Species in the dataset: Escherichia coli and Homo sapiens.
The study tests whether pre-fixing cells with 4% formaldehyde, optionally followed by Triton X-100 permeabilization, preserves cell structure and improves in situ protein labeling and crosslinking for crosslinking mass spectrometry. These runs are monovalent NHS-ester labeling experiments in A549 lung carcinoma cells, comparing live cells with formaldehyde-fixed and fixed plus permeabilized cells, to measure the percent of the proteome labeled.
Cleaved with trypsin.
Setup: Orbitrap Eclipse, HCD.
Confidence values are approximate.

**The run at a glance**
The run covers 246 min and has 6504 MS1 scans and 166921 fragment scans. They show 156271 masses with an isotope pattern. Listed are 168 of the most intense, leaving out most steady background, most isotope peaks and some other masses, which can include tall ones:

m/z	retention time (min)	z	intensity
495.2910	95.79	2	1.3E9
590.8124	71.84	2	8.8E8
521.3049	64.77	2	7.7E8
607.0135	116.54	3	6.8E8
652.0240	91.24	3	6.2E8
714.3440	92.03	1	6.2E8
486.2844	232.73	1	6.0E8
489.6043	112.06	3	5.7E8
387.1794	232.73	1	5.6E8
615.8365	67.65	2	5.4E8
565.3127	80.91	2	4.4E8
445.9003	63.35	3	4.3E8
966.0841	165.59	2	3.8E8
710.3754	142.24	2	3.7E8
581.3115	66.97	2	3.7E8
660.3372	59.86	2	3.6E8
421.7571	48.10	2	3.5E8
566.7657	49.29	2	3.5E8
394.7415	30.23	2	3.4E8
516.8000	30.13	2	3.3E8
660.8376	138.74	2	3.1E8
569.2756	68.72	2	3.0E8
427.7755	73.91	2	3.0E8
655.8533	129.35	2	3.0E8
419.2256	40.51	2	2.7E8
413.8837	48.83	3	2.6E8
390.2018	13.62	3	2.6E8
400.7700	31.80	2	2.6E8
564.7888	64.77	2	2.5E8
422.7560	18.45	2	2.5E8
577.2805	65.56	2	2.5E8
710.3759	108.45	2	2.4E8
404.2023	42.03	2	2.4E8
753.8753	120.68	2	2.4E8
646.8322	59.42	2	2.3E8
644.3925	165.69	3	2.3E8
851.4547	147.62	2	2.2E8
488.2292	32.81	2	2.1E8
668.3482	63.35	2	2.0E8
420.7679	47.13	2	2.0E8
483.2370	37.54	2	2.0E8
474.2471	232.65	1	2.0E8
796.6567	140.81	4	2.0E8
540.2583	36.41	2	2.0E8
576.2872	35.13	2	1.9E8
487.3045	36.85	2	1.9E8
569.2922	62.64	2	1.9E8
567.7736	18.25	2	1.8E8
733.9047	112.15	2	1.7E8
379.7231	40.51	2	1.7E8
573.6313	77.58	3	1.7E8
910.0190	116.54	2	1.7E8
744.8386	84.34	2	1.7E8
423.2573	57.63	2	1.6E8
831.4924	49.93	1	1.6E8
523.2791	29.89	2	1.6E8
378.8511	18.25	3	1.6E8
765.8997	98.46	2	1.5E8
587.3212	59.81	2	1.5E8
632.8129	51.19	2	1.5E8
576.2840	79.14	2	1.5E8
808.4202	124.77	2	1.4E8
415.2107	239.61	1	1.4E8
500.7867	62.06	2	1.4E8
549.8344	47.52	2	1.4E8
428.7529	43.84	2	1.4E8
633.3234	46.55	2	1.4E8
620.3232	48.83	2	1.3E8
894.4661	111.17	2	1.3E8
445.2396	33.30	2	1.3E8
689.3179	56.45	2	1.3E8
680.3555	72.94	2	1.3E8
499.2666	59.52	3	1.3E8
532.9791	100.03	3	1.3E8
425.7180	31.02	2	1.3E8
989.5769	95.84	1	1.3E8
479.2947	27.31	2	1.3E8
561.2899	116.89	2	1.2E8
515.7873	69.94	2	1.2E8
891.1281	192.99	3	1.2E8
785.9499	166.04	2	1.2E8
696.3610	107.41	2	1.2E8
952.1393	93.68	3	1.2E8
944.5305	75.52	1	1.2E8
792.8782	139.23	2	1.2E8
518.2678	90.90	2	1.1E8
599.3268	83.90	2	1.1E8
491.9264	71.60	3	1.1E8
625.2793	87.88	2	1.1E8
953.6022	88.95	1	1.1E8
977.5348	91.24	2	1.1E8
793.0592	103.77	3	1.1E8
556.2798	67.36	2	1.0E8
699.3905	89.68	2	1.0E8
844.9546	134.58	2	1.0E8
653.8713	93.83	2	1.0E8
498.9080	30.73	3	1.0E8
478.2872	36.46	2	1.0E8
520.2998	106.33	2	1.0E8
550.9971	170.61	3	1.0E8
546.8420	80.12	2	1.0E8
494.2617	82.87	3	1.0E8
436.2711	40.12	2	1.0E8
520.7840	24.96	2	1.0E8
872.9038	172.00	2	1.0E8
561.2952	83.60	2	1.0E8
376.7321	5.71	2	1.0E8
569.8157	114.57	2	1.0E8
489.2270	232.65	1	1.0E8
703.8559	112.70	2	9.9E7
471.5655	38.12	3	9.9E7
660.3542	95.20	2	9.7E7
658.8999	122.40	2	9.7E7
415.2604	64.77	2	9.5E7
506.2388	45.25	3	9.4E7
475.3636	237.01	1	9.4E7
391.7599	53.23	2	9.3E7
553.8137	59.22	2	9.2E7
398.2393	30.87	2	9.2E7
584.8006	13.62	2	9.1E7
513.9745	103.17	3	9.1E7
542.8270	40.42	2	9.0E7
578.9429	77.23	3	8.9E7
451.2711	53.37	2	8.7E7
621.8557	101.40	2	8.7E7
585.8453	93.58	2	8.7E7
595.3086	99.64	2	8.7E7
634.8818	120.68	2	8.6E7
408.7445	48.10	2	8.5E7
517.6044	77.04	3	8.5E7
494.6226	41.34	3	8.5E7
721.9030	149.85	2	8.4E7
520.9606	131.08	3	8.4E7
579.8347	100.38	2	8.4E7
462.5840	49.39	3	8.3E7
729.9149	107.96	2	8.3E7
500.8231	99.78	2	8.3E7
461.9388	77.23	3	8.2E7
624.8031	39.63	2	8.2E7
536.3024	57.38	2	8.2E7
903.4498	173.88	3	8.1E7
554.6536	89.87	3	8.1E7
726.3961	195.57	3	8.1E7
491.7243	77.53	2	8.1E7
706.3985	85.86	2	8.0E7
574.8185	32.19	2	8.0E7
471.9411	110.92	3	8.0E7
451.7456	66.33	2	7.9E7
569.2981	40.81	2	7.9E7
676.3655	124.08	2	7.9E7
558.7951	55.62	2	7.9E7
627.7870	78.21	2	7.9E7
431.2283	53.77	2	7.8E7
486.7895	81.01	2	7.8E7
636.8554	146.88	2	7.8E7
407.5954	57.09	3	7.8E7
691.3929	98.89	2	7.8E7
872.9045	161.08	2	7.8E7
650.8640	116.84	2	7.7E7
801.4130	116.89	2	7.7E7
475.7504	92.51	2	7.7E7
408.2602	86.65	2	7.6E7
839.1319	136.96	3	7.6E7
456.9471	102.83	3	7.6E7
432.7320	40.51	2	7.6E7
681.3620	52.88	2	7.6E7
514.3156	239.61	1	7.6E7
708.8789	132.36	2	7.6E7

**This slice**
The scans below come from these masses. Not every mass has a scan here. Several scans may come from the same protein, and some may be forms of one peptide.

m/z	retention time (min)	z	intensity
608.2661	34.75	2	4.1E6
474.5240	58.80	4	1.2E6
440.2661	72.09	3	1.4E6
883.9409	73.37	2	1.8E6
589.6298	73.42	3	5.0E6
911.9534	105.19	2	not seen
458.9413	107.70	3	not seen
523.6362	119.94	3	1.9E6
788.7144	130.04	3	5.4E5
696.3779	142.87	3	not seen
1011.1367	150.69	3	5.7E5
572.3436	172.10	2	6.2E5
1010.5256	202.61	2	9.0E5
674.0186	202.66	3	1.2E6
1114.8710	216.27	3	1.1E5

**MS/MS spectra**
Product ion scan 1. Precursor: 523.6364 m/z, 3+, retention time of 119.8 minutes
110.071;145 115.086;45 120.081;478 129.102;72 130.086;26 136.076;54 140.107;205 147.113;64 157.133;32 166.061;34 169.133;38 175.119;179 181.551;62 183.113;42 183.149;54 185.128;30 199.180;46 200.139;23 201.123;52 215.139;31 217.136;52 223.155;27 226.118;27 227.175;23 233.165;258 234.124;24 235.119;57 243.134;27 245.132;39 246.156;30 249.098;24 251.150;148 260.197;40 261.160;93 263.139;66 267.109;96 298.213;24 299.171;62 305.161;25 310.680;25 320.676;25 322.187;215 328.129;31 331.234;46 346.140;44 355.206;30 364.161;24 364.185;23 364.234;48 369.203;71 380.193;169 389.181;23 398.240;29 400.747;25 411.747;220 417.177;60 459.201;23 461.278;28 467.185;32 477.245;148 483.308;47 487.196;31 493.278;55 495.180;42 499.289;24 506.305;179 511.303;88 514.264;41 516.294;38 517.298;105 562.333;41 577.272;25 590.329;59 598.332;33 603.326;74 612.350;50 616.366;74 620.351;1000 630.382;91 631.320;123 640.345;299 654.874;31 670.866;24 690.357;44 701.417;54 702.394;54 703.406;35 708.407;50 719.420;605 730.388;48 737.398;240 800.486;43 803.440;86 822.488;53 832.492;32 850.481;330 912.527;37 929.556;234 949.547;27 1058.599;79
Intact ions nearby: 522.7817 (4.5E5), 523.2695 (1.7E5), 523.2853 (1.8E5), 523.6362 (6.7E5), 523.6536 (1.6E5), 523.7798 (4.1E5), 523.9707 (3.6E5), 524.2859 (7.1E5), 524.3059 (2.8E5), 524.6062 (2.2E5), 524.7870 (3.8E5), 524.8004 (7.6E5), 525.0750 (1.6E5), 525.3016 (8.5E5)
Assignment: FLLHEPIVNK[+56.0262]FR (90%)
Source protein: Pescadillo homolog (PES1, O00541)
Peak annotations: 175.119 = y1, 322.187 = y2, 506.305 = y3, 620.351 = y4, 310.680 = y4++, 719.420 = y5, 929.556 = y7, 1058.599 = y8, 598.332 = y9++, 654.874 = y10++, 261.160 = b2, 511.303 = b4, 640.345 = b5, 320.676 = b5++, 737.398 = b6, 369.203 = b6++, 850.481 = b7, 949.547 = b8, 305.161 = y2-NH3, 603.326 = y4-NH3, 702.394 = y5-NH3, 912.527 = y7-NH3, 233.165 = a2, 483.308 = a4, 612.350 = a5, 822.488 = a7, 199.180 = internal LL-CO, 223.155 = internal LH-CO, 227.175 = internal LL, 249.098 = internal HE-H2O, 251.150 = internal LH, 267.109 = internal HE, 299.171 = internal NK[+56.0262], 364.161 = internal HEP, 364.234 = internal LLH, 380.193 = internal LHE, 398.240 = internal VNK[+56.0262], 477.245 = internal LHEP, 493.278 = internal LLHE, 110.071 = imm(H), 120.081 = imm(F)

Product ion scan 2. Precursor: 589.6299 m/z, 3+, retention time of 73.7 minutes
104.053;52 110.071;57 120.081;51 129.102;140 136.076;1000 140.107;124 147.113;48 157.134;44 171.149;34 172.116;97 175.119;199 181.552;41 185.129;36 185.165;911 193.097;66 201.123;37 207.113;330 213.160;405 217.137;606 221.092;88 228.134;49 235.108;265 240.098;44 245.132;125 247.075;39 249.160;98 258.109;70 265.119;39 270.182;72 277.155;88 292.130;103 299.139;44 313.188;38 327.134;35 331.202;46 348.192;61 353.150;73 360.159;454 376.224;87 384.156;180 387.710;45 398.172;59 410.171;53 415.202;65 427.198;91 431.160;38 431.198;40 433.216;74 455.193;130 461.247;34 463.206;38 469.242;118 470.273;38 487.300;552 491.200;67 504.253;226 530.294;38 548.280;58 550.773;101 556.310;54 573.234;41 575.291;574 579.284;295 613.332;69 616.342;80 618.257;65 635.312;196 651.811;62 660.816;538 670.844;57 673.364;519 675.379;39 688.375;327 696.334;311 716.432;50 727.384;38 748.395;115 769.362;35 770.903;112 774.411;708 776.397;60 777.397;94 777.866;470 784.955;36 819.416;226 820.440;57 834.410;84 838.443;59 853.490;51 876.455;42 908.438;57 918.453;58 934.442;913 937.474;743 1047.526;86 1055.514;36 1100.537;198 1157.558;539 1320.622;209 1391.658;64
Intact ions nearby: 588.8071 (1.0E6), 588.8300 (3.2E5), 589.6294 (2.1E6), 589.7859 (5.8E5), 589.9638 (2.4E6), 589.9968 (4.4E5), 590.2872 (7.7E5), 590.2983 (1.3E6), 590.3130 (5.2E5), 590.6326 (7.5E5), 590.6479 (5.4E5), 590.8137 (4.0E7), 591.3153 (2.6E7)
Assignment: VLYAYGYYTGEPSKR (99%)
Source protein: Glutathione S-transferase 3, mitochondrial (MGST3, O14880)
Peak annotations: 175.119 = y1, 487.300 = y4, 616.342 = y5, 673.364 = y6, 774.411 = y7, 387.710 = y7++, 937.474 = y8, 469.242 = y8++, 1100.537 = y9, 550.773 = y9++, 1157.558 = y10, 579.284 = y10++, 1320.622 = y11, 660.816 = y11++, 1391.658 = y12, 696.334 = y12++, 777.866 = y13++, 834.410 = y14++, 213.160 = b2, 376.224 = b3, 470.273 = y4-NH3, 651.811 = y11-H2O++, 185.165 = a2, 193.097 = internal YG-CO, 207.113 = internal YA-CO, 221.092 = internal YG, 235.108 = internal YA, 249.160 = internal LY-CO, 265.119 = internal YT, 277.155 = internal LY, 292.130 = internal AYG, 299.139 = internal YY-CO, 313.188 = internal PSK, 327.134 = internal YY, 348.192 = internal LYA, 384.156 = internal YGY, 398.172 = internal YAY, 455.193 = internal YAYG, 136.076 = imm(Y)
Probably co-isolated: MIDMLAANSGR, 2+, precursor 589.79. Ions: 245.132 = b2, 360.159 = b3, 433.216 = y4, 491.200 = b4, 504.253 = y5, 575.291 = y6, 688.375 = y7, 819.416 = y8, 934.442 = y9, 1047.526 = y10

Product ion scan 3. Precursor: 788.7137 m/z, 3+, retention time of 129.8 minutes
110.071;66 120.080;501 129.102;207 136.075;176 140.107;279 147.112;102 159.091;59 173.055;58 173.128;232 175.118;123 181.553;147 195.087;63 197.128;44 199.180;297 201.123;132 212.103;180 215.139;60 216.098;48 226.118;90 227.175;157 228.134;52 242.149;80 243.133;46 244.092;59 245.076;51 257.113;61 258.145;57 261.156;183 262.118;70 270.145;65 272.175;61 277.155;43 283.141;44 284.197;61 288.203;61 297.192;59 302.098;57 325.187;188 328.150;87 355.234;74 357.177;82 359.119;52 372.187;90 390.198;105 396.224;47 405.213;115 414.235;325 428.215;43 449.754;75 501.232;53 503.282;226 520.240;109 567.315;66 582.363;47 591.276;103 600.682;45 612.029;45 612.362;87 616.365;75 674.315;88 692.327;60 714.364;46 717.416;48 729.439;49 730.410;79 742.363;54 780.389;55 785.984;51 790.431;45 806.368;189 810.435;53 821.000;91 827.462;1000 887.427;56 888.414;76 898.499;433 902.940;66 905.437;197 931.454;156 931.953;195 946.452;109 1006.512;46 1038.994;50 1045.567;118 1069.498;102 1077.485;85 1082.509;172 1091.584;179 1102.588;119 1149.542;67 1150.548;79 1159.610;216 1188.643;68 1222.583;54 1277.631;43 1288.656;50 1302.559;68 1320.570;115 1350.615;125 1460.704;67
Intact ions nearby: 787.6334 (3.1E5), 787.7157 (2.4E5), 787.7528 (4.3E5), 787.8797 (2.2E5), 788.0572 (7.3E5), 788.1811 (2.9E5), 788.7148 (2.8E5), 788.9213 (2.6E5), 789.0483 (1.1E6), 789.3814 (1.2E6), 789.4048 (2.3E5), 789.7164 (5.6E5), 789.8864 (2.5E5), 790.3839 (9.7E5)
Assignment: SLSGGASYVDFLC[+57.0215]HMHK[+57.0215]EIR (20%) or SLSGGASYVDFLC[+57.0215]H[+57.0215]MHKEIR (5%) or SLSGGASYVDFLC[+57.0215]HMH[+57.0215]KEIR (5%)
Source protein: Protein transport protein Sec24C (SEC24C, P53992), if the peptide is right
Peak annotations, assuming the first: 175.118 = y1, 288.203 = y2, 714.364 = y10++, 902.940 = y13++, 946.452 = y14++, 1038.994 = y17++, 1082.509 = y18++, 201.123 = b2, 1149.542 = y8-H2O, 270.145 = b3-H2O, 173.128 = a2, 110.071 = imm(H), 120.080 = imm(F), 136.075 = imm(Y), 1150.548 = y8-H2O M+1

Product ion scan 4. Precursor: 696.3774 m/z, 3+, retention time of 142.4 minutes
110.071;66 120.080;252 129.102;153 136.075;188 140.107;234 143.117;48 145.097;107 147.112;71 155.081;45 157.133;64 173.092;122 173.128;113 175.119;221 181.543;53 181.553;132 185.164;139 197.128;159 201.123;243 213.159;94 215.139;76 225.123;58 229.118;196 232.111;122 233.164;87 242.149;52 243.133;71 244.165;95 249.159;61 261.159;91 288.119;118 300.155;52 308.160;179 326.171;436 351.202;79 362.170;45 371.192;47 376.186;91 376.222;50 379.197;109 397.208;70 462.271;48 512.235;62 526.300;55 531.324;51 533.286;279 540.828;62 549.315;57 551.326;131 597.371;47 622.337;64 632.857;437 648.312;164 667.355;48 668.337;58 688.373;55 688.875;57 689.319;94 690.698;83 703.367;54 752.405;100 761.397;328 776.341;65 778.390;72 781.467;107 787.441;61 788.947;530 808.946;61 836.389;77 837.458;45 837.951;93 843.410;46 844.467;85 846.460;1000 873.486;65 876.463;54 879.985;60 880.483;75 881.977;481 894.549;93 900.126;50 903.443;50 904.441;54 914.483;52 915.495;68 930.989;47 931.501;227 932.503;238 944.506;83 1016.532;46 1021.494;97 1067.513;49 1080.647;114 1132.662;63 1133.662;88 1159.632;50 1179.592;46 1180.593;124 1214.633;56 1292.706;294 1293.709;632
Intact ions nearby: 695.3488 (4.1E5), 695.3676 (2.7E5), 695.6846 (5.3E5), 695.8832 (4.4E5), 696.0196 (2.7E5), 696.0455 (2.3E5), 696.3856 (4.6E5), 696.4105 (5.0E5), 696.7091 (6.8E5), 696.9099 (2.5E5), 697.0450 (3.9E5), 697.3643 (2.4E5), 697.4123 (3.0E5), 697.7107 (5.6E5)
Assignment: none found

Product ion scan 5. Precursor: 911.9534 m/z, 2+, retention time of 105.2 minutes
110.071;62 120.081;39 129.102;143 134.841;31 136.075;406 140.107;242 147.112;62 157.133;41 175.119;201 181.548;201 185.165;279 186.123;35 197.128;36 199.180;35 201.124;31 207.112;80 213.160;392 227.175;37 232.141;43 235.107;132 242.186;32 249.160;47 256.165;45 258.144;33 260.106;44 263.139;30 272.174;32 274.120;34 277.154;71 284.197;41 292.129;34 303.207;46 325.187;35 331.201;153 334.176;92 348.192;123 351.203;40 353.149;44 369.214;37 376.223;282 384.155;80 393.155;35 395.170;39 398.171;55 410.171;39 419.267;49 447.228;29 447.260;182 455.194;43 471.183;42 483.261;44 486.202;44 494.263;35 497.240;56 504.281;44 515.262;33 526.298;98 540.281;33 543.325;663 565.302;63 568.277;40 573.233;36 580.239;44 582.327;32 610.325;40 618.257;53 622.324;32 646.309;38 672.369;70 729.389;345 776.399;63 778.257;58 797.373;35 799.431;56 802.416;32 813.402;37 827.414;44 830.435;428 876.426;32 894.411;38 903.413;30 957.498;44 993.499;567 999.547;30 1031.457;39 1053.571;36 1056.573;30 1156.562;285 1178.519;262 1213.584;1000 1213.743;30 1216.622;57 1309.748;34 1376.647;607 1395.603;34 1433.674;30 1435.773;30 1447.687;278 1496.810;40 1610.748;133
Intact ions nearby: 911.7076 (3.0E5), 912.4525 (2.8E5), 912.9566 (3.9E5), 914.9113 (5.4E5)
Relative to scan 2, this peptide measures about 56.02 Da heavier. Shared peaks include scan 2's b2, b3 and y1. Moved by the same mass: that scan's y4 to 543.325, y5 to 672.369, y6 to 729.389, y7 to 830.435, y8 to 993.499.
Assignment: VLYAYGYYTGEPSK[+56.0262]R (90%)
Source protein: Glutathione S-transferase 3, mitochondrial (MGST3, O14880)
Peak annotations: 175.119 = y1, 543.325 = y4, 672.369 = y5, 729.389 = y6, 830.435 = y7, 993.499 = y8, 1156.562 = y9, 1213.584 = y10, 1376.647 = y11, 1447.687 = y12, 1610.748 = y13, 213.160 = b2, 376.223 = b3, 447.260 = b4, 610.325 = b5, 526.298 = y4-NH3, 813.402 = y7-NH3, 185.165 = a2, 419.267 = a4, 582.327 = a5, 207.112 = internal YA-CO, 235.107 = internal YA, 249.160 = internal LY-CO, 277.154 = internal LY, 292.129 = internal AYG, 348.192 = internal LYA, 351.203 = internal PSK[+56.0262]-H2O, 369.214 = internal PSK[+56.0262], 384.155 = internal YGY, 398.171 = internal YAY, 455.194 = internal YAYG, 136.075 = imm(Y)

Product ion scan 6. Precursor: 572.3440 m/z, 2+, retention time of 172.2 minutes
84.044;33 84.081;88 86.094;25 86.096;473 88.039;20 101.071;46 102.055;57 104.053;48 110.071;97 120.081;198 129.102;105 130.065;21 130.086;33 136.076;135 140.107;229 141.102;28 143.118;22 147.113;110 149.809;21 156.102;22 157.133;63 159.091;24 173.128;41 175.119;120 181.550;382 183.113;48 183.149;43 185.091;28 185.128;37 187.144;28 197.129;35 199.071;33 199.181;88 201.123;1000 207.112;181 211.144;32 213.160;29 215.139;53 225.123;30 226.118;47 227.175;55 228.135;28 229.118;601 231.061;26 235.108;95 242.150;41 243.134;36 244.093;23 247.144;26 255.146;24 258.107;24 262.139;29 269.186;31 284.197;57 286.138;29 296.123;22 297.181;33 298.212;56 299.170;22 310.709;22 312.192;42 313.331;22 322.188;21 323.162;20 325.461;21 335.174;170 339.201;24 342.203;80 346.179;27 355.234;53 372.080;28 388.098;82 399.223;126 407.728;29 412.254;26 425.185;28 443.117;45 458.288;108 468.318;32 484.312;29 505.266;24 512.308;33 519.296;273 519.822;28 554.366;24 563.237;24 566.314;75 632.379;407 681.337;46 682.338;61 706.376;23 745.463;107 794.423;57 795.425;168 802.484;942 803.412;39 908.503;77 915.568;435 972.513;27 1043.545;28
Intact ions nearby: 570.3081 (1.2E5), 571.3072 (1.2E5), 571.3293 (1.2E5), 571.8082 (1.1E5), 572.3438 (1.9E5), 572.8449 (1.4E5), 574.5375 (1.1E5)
Assignment: DLLGIIK[+56.0262]GMK (90%)
Source protein: Small ribosomal subunit protein mS31 (MRPS31, Q92665)
Peak annotations: 147.113 = y1, 335.174 = y3, 519.296 = y4, 632.379 = y5, 745.463 = y6, 802.484 = y7, 915.568 = y8, 458.288 = y8++, 229.118 = b2, 342.203 = b3, 399.223 = b4, 512.308 = b5, 129.102 = y1-H2O, 130.086 = y1-NH3, 88.039 = a1, 201.123 = a2, 484.312 = a5, 199.181 = internal LL-CO, 227.175 = internal LL, 242.150 = internal K[+56.0262]G, 284.197 = internal LLG, 298.212 = internal IK[+56.0262], 355.234 = internal IK[+56.0262]G, 468.318 = internal GIIK[+56.0262], 84.081 = imm(K-NH3), 86.096 = imm(L/I), 104.053 = imm(M)

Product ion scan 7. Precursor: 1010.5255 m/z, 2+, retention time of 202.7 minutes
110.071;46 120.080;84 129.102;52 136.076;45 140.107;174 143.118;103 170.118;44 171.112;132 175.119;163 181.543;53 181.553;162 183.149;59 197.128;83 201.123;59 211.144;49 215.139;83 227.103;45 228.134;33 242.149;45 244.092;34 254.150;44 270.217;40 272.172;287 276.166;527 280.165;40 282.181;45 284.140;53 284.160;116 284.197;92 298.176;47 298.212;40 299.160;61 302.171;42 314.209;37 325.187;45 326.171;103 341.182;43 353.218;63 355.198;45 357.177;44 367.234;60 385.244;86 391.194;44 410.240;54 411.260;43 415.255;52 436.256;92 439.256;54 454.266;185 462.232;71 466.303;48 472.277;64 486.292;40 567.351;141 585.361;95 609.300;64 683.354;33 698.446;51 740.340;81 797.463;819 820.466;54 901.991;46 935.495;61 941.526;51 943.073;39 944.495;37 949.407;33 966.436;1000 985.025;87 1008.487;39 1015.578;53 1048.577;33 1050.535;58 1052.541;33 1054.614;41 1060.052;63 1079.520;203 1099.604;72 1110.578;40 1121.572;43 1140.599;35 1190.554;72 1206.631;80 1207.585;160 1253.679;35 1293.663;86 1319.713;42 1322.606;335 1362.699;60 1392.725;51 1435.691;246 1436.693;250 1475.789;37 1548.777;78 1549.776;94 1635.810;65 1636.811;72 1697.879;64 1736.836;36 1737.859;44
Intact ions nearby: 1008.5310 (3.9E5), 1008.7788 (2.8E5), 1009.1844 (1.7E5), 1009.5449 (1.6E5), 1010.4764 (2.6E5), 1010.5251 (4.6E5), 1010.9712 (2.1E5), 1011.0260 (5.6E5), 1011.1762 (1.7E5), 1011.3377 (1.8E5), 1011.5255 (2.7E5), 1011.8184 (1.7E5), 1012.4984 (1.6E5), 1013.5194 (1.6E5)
Assignment: AVITSLLDQIPEMFADTR (99%)
Source protein: Protein transport protein Sec24C (SEC24C, P53992)
Peak annotations: 175.119 = y1, 276.166 = y2, 391.194 = y3, 462.232 = y4, 609.300 = y5, 740.340 = y6, 966.436 = y8, 1079.520 = y9, 1207.585 = y10, 1322.606 = y11, 1435.691 = y12, 1548.777 = y13, 1635.810 = y14, 171.112 = b2, 284.197 = b3, 385.244 = b4, 472.277 = b5, 585.361 = b6, 698.446 = b7, 941.526 = b9, 1054.614 = b10, 949.407 = y8-NH3, 1190.554 = y10-NH3, 367.234 = b4-H2O, 454.266 = b5-H2O, 567.351 = b6-H2O, 143.118 = a2, 183.149 = internal IP-CO, 197.128 = internal IT-H2O, 201.123 = internal SL, 211.144 = internal IP, 215.139 = internal IT, 227.103 = internal PE, 242.149 = internal QI, 244.092 = internal DQ, 284.160 = internal ITS-H2O, 302.171 = internal ITS, 314.209 = internal VIT, 357.177 = internal LDQ, 415.255 = internal ITSL, 120.080 = imm(F), 1436.693 = y12 M+1, 1549.776 = y13 M+1, 1636.811 = y14 M+1

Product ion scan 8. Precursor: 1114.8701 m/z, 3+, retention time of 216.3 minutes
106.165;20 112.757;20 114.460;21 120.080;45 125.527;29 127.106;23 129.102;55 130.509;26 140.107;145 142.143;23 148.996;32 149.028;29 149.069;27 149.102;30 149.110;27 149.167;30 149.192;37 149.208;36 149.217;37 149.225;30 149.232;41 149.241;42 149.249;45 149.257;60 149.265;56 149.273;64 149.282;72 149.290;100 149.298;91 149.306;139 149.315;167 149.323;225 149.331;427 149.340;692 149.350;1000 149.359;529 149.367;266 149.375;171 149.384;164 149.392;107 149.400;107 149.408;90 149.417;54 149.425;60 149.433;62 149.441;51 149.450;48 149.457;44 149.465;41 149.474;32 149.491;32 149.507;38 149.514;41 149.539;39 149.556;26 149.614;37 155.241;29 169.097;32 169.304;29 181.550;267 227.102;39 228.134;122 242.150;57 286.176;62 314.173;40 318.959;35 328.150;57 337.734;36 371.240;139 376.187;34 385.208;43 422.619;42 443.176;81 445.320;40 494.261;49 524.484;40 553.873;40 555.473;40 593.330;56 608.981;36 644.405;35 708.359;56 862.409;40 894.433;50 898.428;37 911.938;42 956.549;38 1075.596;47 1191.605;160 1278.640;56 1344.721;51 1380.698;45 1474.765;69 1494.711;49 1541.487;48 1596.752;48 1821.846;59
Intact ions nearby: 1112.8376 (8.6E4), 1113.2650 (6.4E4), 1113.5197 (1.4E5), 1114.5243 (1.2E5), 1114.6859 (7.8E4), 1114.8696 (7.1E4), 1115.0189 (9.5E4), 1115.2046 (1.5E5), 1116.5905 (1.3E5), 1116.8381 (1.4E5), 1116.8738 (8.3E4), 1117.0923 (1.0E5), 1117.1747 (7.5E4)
Assignment: LNIFDMMAVTK[+56.0262]EAPETDTSPSLWDVEFAK as its M+1 isotope (40%)
Source protein: Small ribosomal subunit protein mS31 (MRPS31, Q92665), if the peptide is right
Peak annotations: 494.261 = y4, 593.330 = y5, 708.359 = y6, 894.433 = y7, 1191.605 = y10, 1278.640 = y11, 1494.711 = y13, 1821.846 = y16, 228.134 = b2, 129.102 = y1-H2O, 120.080 = imm(F)

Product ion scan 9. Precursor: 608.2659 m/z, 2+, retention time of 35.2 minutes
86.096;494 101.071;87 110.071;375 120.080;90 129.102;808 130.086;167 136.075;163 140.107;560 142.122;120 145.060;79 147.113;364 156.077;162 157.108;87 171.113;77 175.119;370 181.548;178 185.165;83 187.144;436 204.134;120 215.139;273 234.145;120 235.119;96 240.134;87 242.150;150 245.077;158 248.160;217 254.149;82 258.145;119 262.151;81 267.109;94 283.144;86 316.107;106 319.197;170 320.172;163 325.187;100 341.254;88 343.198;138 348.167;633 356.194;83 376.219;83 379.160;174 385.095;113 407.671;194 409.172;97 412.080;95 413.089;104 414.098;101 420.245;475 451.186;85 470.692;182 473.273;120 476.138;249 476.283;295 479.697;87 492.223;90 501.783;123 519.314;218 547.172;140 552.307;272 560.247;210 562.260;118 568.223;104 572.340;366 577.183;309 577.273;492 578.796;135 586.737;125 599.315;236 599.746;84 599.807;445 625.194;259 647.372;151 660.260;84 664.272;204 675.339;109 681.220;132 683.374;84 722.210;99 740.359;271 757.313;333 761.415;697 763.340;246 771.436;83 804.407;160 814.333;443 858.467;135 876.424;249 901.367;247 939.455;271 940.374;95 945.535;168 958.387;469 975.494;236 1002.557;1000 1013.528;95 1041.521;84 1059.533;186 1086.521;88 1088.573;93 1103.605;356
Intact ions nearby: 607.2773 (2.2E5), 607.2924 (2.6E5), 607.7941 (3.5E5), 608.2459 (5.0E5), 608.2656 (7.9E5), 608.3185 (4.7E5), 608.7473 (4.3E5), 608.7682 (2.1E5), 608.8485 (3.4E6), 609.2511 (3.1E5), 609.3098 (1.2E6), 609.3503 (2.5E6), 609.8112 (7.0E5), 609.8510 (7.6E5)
Assignment: SGLGSGPK[+56.0262]C[+57.0215]C[+57.0215]H (90%)
Source protein: Glutathione S-transferase 3, mitochondrial (MGST3, O14880)
Peak annotations: 156.077 = y1, 316.107 = y2, 476.138 = y3, 660.260 = y4, 757.313 = y5, 379.160 = y5++, 814.333 = y6, 407.671 = y6++, 901.367 = y7, 451.186 = y7++, 958.387 = y8, 479.697 = y8++, 145.060 = b2, 258.145 = b3, 940.374 = y8-H2O, 470.692 = y8-H2O++, 240.134 = b3-H2O, 86.096 = imm(L/I), 110.071 = imm(H)

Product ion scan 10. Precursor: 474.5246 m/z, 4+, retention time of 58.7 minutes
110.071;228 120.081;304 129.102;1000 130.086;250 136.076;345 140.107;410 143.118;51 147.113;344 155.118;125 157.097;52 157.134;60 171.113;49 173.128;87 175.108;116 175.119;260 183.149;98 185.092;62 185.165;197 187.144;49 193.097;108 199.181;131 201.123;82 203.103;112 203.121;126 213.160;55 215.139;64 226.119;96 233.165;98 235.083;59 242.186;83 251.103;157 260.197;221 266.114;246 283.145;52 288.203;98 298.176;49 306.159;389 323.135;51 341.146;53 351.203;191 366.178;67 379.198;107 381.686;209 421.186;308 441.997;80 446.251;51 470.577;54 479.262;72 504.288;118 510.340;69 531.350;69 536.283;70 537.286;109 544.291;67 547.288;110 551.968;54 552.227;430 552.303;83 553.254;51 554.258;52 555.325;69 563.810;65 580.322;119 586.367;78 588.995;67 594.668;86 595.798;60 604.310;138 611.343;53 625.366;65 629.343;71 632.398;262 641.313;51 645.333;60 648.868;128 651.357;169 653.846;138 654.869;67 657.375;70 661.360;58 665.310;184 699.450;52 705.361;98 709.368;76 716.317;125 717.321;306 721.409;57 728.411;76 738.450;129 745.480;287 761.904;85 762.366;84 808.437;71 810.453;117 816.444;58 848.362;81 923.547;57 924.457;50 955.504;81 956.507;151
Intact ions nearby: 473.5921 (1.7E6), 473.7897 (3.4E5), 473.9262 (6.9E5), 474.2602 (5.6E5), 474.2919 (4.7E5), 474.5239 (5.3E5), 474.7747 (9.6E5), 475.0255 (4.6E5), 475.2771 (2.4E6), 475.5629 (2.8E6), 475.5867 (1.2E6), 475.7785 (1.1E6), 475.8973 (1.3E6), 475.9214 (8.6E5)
Assignment: LKDNKPNYK[+56.0262]LDHIIK (80%)
Source protein: Pescadillo homolog (PES1, O00541), if the peptide is right
Peak annotations: 147.113 = y1, 260.197 = y2, 187.144 = y3++, 510.340 = y4, 625.366 = y5, 738.450 = y6, 648.868 = y10++, 551.968 = y13+++, 594.668 = y14+++, 446.251 = y14++++, 242.186 = b2, 810.453 = b7, 761.904 = b12++, 129.102 = y1-H2O, 130.086 = y1-NH3, 955.504 = b8-H2O, 110.071 = imm(H), 136.076 = imm(Y), 552.303 = y13+++ M+1

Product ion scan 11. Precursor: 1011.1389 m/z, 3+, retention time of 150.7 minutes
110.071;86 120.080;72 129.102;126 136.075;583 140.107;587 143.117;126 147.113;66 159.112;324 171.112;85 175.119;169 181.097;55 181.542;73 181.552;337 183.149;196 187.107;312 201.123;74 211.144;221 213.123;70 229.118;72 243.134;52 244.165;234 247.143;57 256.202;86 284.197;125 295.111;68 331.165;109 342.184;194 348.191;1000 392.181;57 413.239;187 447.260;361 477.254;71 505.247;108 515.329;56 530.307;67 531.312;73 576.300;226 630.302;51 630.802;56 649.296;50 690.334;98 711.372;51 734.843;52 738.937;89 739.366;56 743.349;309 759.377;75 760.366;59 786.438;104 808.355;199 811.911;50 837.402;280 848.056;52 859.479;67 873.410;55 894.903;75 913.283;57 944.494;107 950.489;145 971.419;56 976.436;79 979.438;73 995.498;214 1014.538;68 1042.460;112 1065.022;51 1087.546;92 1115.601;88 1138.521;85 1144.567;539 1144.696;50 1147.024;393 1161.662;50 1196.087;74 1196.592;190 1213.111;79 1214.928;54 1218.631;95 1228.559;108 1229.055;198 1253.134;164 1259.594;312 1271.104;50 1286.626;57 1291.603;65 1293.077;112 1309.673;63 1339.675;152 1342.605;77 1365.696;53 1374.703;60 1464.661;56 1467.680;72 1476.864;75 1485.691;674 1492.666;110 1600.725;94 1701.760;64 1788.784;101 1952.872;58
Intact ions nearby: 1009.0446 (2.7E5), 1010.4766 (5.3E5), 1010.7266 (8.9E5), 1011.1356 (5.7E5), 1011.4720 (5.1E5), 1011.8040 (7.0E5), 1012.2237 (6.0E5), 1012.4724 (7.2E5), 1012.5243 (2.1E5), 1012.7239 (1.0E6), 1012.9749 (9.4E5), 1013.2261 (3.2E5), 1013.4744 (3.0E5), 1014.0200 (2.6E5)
Assignment: YK[+57.0215]VEYPIMYSTDPENGHIFNC[+57.0215]IQR (30%)
Source protein: Glutathione S-transferase 3, mitochondrial (MGST3, O14880), if the peptide is right
Peak annotations: 175.119 = y1, 690.334 = y5, 1087.546 = y8, 1144.567 = y9, 837.402 = b6, 950.489 = b7, 1228.559 = b20++, 1467.680 = y12-NH3, 110.071 = imm(H), 120.080 = imm(F), 136.075 = imm(Y), 1229.055 = b20++ M+1

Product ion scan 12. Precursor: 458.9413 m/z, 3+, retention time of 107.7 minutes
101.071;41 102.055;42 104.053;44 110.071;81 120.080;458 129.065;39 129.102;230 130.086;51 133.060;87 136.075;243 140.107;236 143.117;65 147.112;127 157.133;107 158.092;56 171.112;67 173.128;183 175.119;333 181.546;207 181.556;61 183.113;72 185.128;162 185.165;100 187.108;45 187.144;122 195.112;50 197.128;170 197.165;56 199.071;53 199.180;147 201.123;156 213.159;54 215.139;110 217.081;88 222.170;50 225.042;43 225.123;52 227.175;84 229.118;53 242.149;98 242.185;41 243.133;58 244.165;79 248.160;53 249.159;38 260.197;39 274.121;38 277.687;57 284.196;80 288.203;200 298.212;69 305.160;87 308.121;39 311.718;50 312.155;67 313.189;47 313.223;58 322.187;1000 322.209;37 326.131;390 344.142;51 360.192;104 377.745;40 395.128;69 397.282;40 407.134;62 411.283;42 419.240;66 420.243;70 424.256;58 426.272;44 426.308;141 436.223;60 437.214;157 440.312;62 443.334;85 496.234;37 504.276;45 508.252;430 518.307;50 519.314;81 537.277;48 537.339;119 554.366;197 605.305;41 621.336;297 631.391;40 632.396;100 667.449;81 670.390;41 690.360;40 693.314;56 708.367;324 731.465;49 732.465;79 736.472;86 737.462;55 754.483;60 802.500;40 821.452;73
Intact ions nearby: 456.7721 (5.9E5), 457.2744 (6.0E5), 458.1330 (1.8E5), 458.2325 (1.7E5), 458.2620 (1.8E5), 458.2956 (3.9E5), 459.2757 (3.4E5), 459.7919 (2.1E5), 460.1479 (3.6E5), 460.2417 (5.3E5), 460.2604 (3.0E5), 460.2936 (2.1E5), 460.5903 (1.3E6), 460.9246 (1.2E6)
Assignment: KK[+56.0262]LQLSLADFR (75%) or K[+56.0262]KLQLSLADFR (15%)
Source protein: Pescadillo homolog (PES1, O00541)
Peak annotations, assuming the first: 175.119 = y1, 322.187 = y2, 437.214 = y3, 508.252 = y4, 621.336 = y5, 708.367 = y6, 821.452 = y7, 313.223 = b2, 426.308 = b3, 554.366 = b4, 277.687 = b4++, 667.449 = b5, 754.483 = b6, 377.745 = b6++, 158.092 = y1-NH3, 305.160 = y2-NH3, 690.360 = y6-H2O, 537.339 = b4-NH3, 736.472 = b6-H2O, 737.462 = b6-NH3, 426.272 = internal K[+56.0262]LQ, 101.071 = imm(Q), 120.080 = imm(F)

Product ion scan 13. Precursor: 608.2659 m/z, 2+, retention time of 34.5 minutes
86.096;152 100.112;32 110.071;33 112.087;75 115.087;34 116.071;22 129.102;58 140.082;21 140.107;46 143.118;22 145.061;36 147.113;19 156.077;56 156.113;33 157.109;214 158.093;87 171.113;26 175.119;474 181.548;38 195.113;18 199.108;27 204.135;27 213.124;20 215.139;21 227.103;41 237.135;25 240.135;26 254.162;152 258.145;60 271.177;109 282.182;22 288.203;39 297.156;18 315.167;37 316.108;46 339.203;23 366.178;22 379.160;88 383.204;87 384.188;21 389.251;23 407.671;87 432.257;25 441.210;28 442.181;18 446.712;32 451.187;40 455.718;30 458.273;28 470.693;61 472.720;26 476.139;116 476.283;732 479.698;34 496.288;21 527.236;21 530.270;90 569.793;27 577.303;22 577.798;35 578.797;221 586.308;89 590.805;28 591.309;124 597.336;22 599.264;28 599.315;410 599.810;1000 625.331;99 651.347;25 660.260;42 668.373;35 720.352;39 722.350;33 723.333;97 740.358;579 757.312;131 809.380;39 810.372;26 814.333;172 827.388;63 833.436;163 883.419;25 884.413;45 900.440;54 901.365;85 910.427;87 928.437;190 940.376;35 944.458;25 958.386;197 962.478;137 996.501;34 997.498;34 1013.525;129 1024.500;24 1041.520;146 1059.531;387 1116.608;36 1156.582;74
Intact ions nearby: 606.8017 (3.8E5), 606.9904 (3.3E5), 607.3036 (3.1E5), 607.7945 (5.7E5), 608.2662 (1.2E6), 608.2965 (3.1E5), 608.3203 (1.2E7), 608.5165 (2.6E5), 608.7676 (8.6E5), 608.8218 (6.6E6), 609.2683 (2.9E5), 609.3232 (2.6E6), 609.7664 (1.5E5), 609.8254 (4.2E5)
Same precursor as scan 9. The peaks in common include that scan's y5, y5++, y6, y6++, y7, y7++, y8 and y8++.
Assignment: SGLGSGPK[+56.0262]C[+57.0215]C[+57.0215]H (90%)
Source protein: Glutathione S-transferase 3, mitochondrial (MGST3, O14880)
Peak annotations: 156.077 = y1, 316.108 = y2, 476.139 = y3, 660.260 = y4, 757.312 = y5, 379.160 = y5++, 814.333 = y6, 407.671 = y6++, 901.365 = y7, 451.187 = y7++, 958.386 = y8, 479.698 = y8++, 145.061 = b2, 258.145 = b3, 315.167 = b4, 442.181 = y7-H2O++, 940.376 = y8-H2O, 470.693 = y8-H2O++, 527.236 = y9-H2O++, 240.135 = b3-H2O, 297.156 = b4-H2O, 384.188 = b5-H2O, 441.210 = b6-H2O, 599.264 = precursor-H2O++, 86.096 = imm(L/I), 110.071 = imm(H)

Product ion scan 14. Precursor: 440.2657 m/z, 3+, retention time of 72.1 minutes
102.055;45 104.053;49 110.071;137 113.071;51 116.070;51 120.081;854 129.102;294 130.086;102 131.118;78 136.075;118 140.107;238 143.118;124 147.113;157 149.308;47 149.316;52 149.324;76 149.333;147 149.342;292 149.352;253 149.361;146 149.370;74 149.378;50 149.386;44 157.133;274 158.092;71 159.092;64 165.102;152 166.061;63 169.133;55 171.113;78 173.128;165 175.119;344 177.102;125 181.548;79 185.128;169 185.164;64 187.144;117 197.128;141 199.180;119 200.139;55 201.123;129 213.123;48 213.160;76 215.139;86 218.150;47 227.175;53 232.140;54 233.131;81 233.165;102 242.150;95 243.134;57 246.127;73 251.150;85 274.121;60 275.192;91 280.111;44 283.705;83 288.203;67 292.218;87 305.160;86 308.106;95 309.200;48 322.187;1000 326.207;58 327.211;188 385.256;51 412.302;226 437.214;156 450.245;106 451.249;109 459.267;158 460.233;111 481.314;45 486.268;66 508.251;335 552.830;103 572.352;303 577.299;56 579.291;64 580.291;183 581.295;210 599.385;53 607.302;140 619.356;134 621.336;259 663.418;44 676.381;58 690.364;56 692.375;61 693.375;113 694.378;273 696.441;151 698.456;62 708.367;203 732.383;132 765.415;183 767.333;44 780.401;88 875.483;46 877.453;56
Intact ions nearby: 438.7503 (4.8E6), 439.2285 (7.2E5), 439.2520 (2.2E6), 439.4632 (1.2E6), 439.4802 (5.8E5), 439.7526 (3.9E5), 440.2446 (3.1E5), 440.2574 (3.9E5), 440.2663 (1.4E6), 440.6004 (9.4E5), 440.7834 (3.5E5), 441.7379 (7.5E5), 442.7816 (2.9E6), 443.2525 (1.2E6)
Assignment: KKLQLSLADFR (99%)
Source protein: Pescadillo homolog (PES1, O00541)
Peak annotations: 175.119 = y1, 322.187 = y2, 437.214 = y3, 508.251 = y4, 621.336 = y5, 708.367 = y6, 129.102 = b2++, 698.456 = b6, 158.092 = y1-NH3, 305.160 = y2-NH3, 690.364 = y6-H2O, 481.314 = b4-NH3, 120.081 = imm(F)

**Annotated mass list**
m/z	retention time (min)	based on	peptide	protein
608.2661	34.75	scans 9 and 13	SGLGSGPK[+56.0262]C[+57.0215]C[+57.0215]H	MGST3
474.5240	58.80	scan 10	LKDNKPNYK[+56.0262]LDHIIK (uncertain)	PES1, if the peptide is right
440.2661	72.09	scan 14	KKLQLSLADFR	PES1
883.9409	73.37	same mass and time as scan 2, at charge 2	VLYAYGYYTGEPSKR	MGST3
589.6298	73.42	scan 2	VLYAYGYYTGEPSKR	MGST3
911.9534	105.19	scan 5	VLYAYGYYTGEPSK[+56.0262]R	MGST3
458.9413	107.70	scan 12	KK[+56.0262]LQLSLADFR (site uncertain)	PES1
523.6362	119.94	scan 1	FLLHEPIVNK[+56.0262]FR	PES1
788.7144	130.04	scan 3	SLSGGASYVDFLC[+57.0215]HMHK[+57.0215]EIR (only a guess)	SEC24C, if the peptide is right
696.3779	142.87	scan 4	unknown	-
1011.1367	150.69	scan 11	YK[+57.0215]VEYPIMYSTDPENGHIFNC[+57.0215]IQR (only a guess)	MGST3, if the peptide is right
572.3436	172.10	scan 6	DLLGIIK[+56.0262]GMK	MRPS31
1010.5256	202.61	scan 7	AVITSLLDQIPEMFADTR	SEC24C
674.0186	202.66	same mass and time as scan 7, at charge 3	AVITSLLDQIPEMFADTR	SEC24C
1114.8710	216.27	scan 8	LNIFDMMAVTK[+56.0262]EAPETDTSPSLWDVEFAK as its M+1 isotope (only a guess)	MRPS31, if the peptide is right

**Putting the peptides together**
- Scans 1, 12 and 14: 2 peptides of Pescadillo homolog (PES1, O00541). These scans cover residues 25-35 and 72-83 of its 588 residues. Scan 10 may belong here too.
- Scans 2, 5, 9 and 13: 2 peptides of Glutathione S-transferase 3, mitochondrial (MGST3, O14880). These scans cover residues 98-112 and 142-152 of its 152 residues. Scan 11 may belong here too.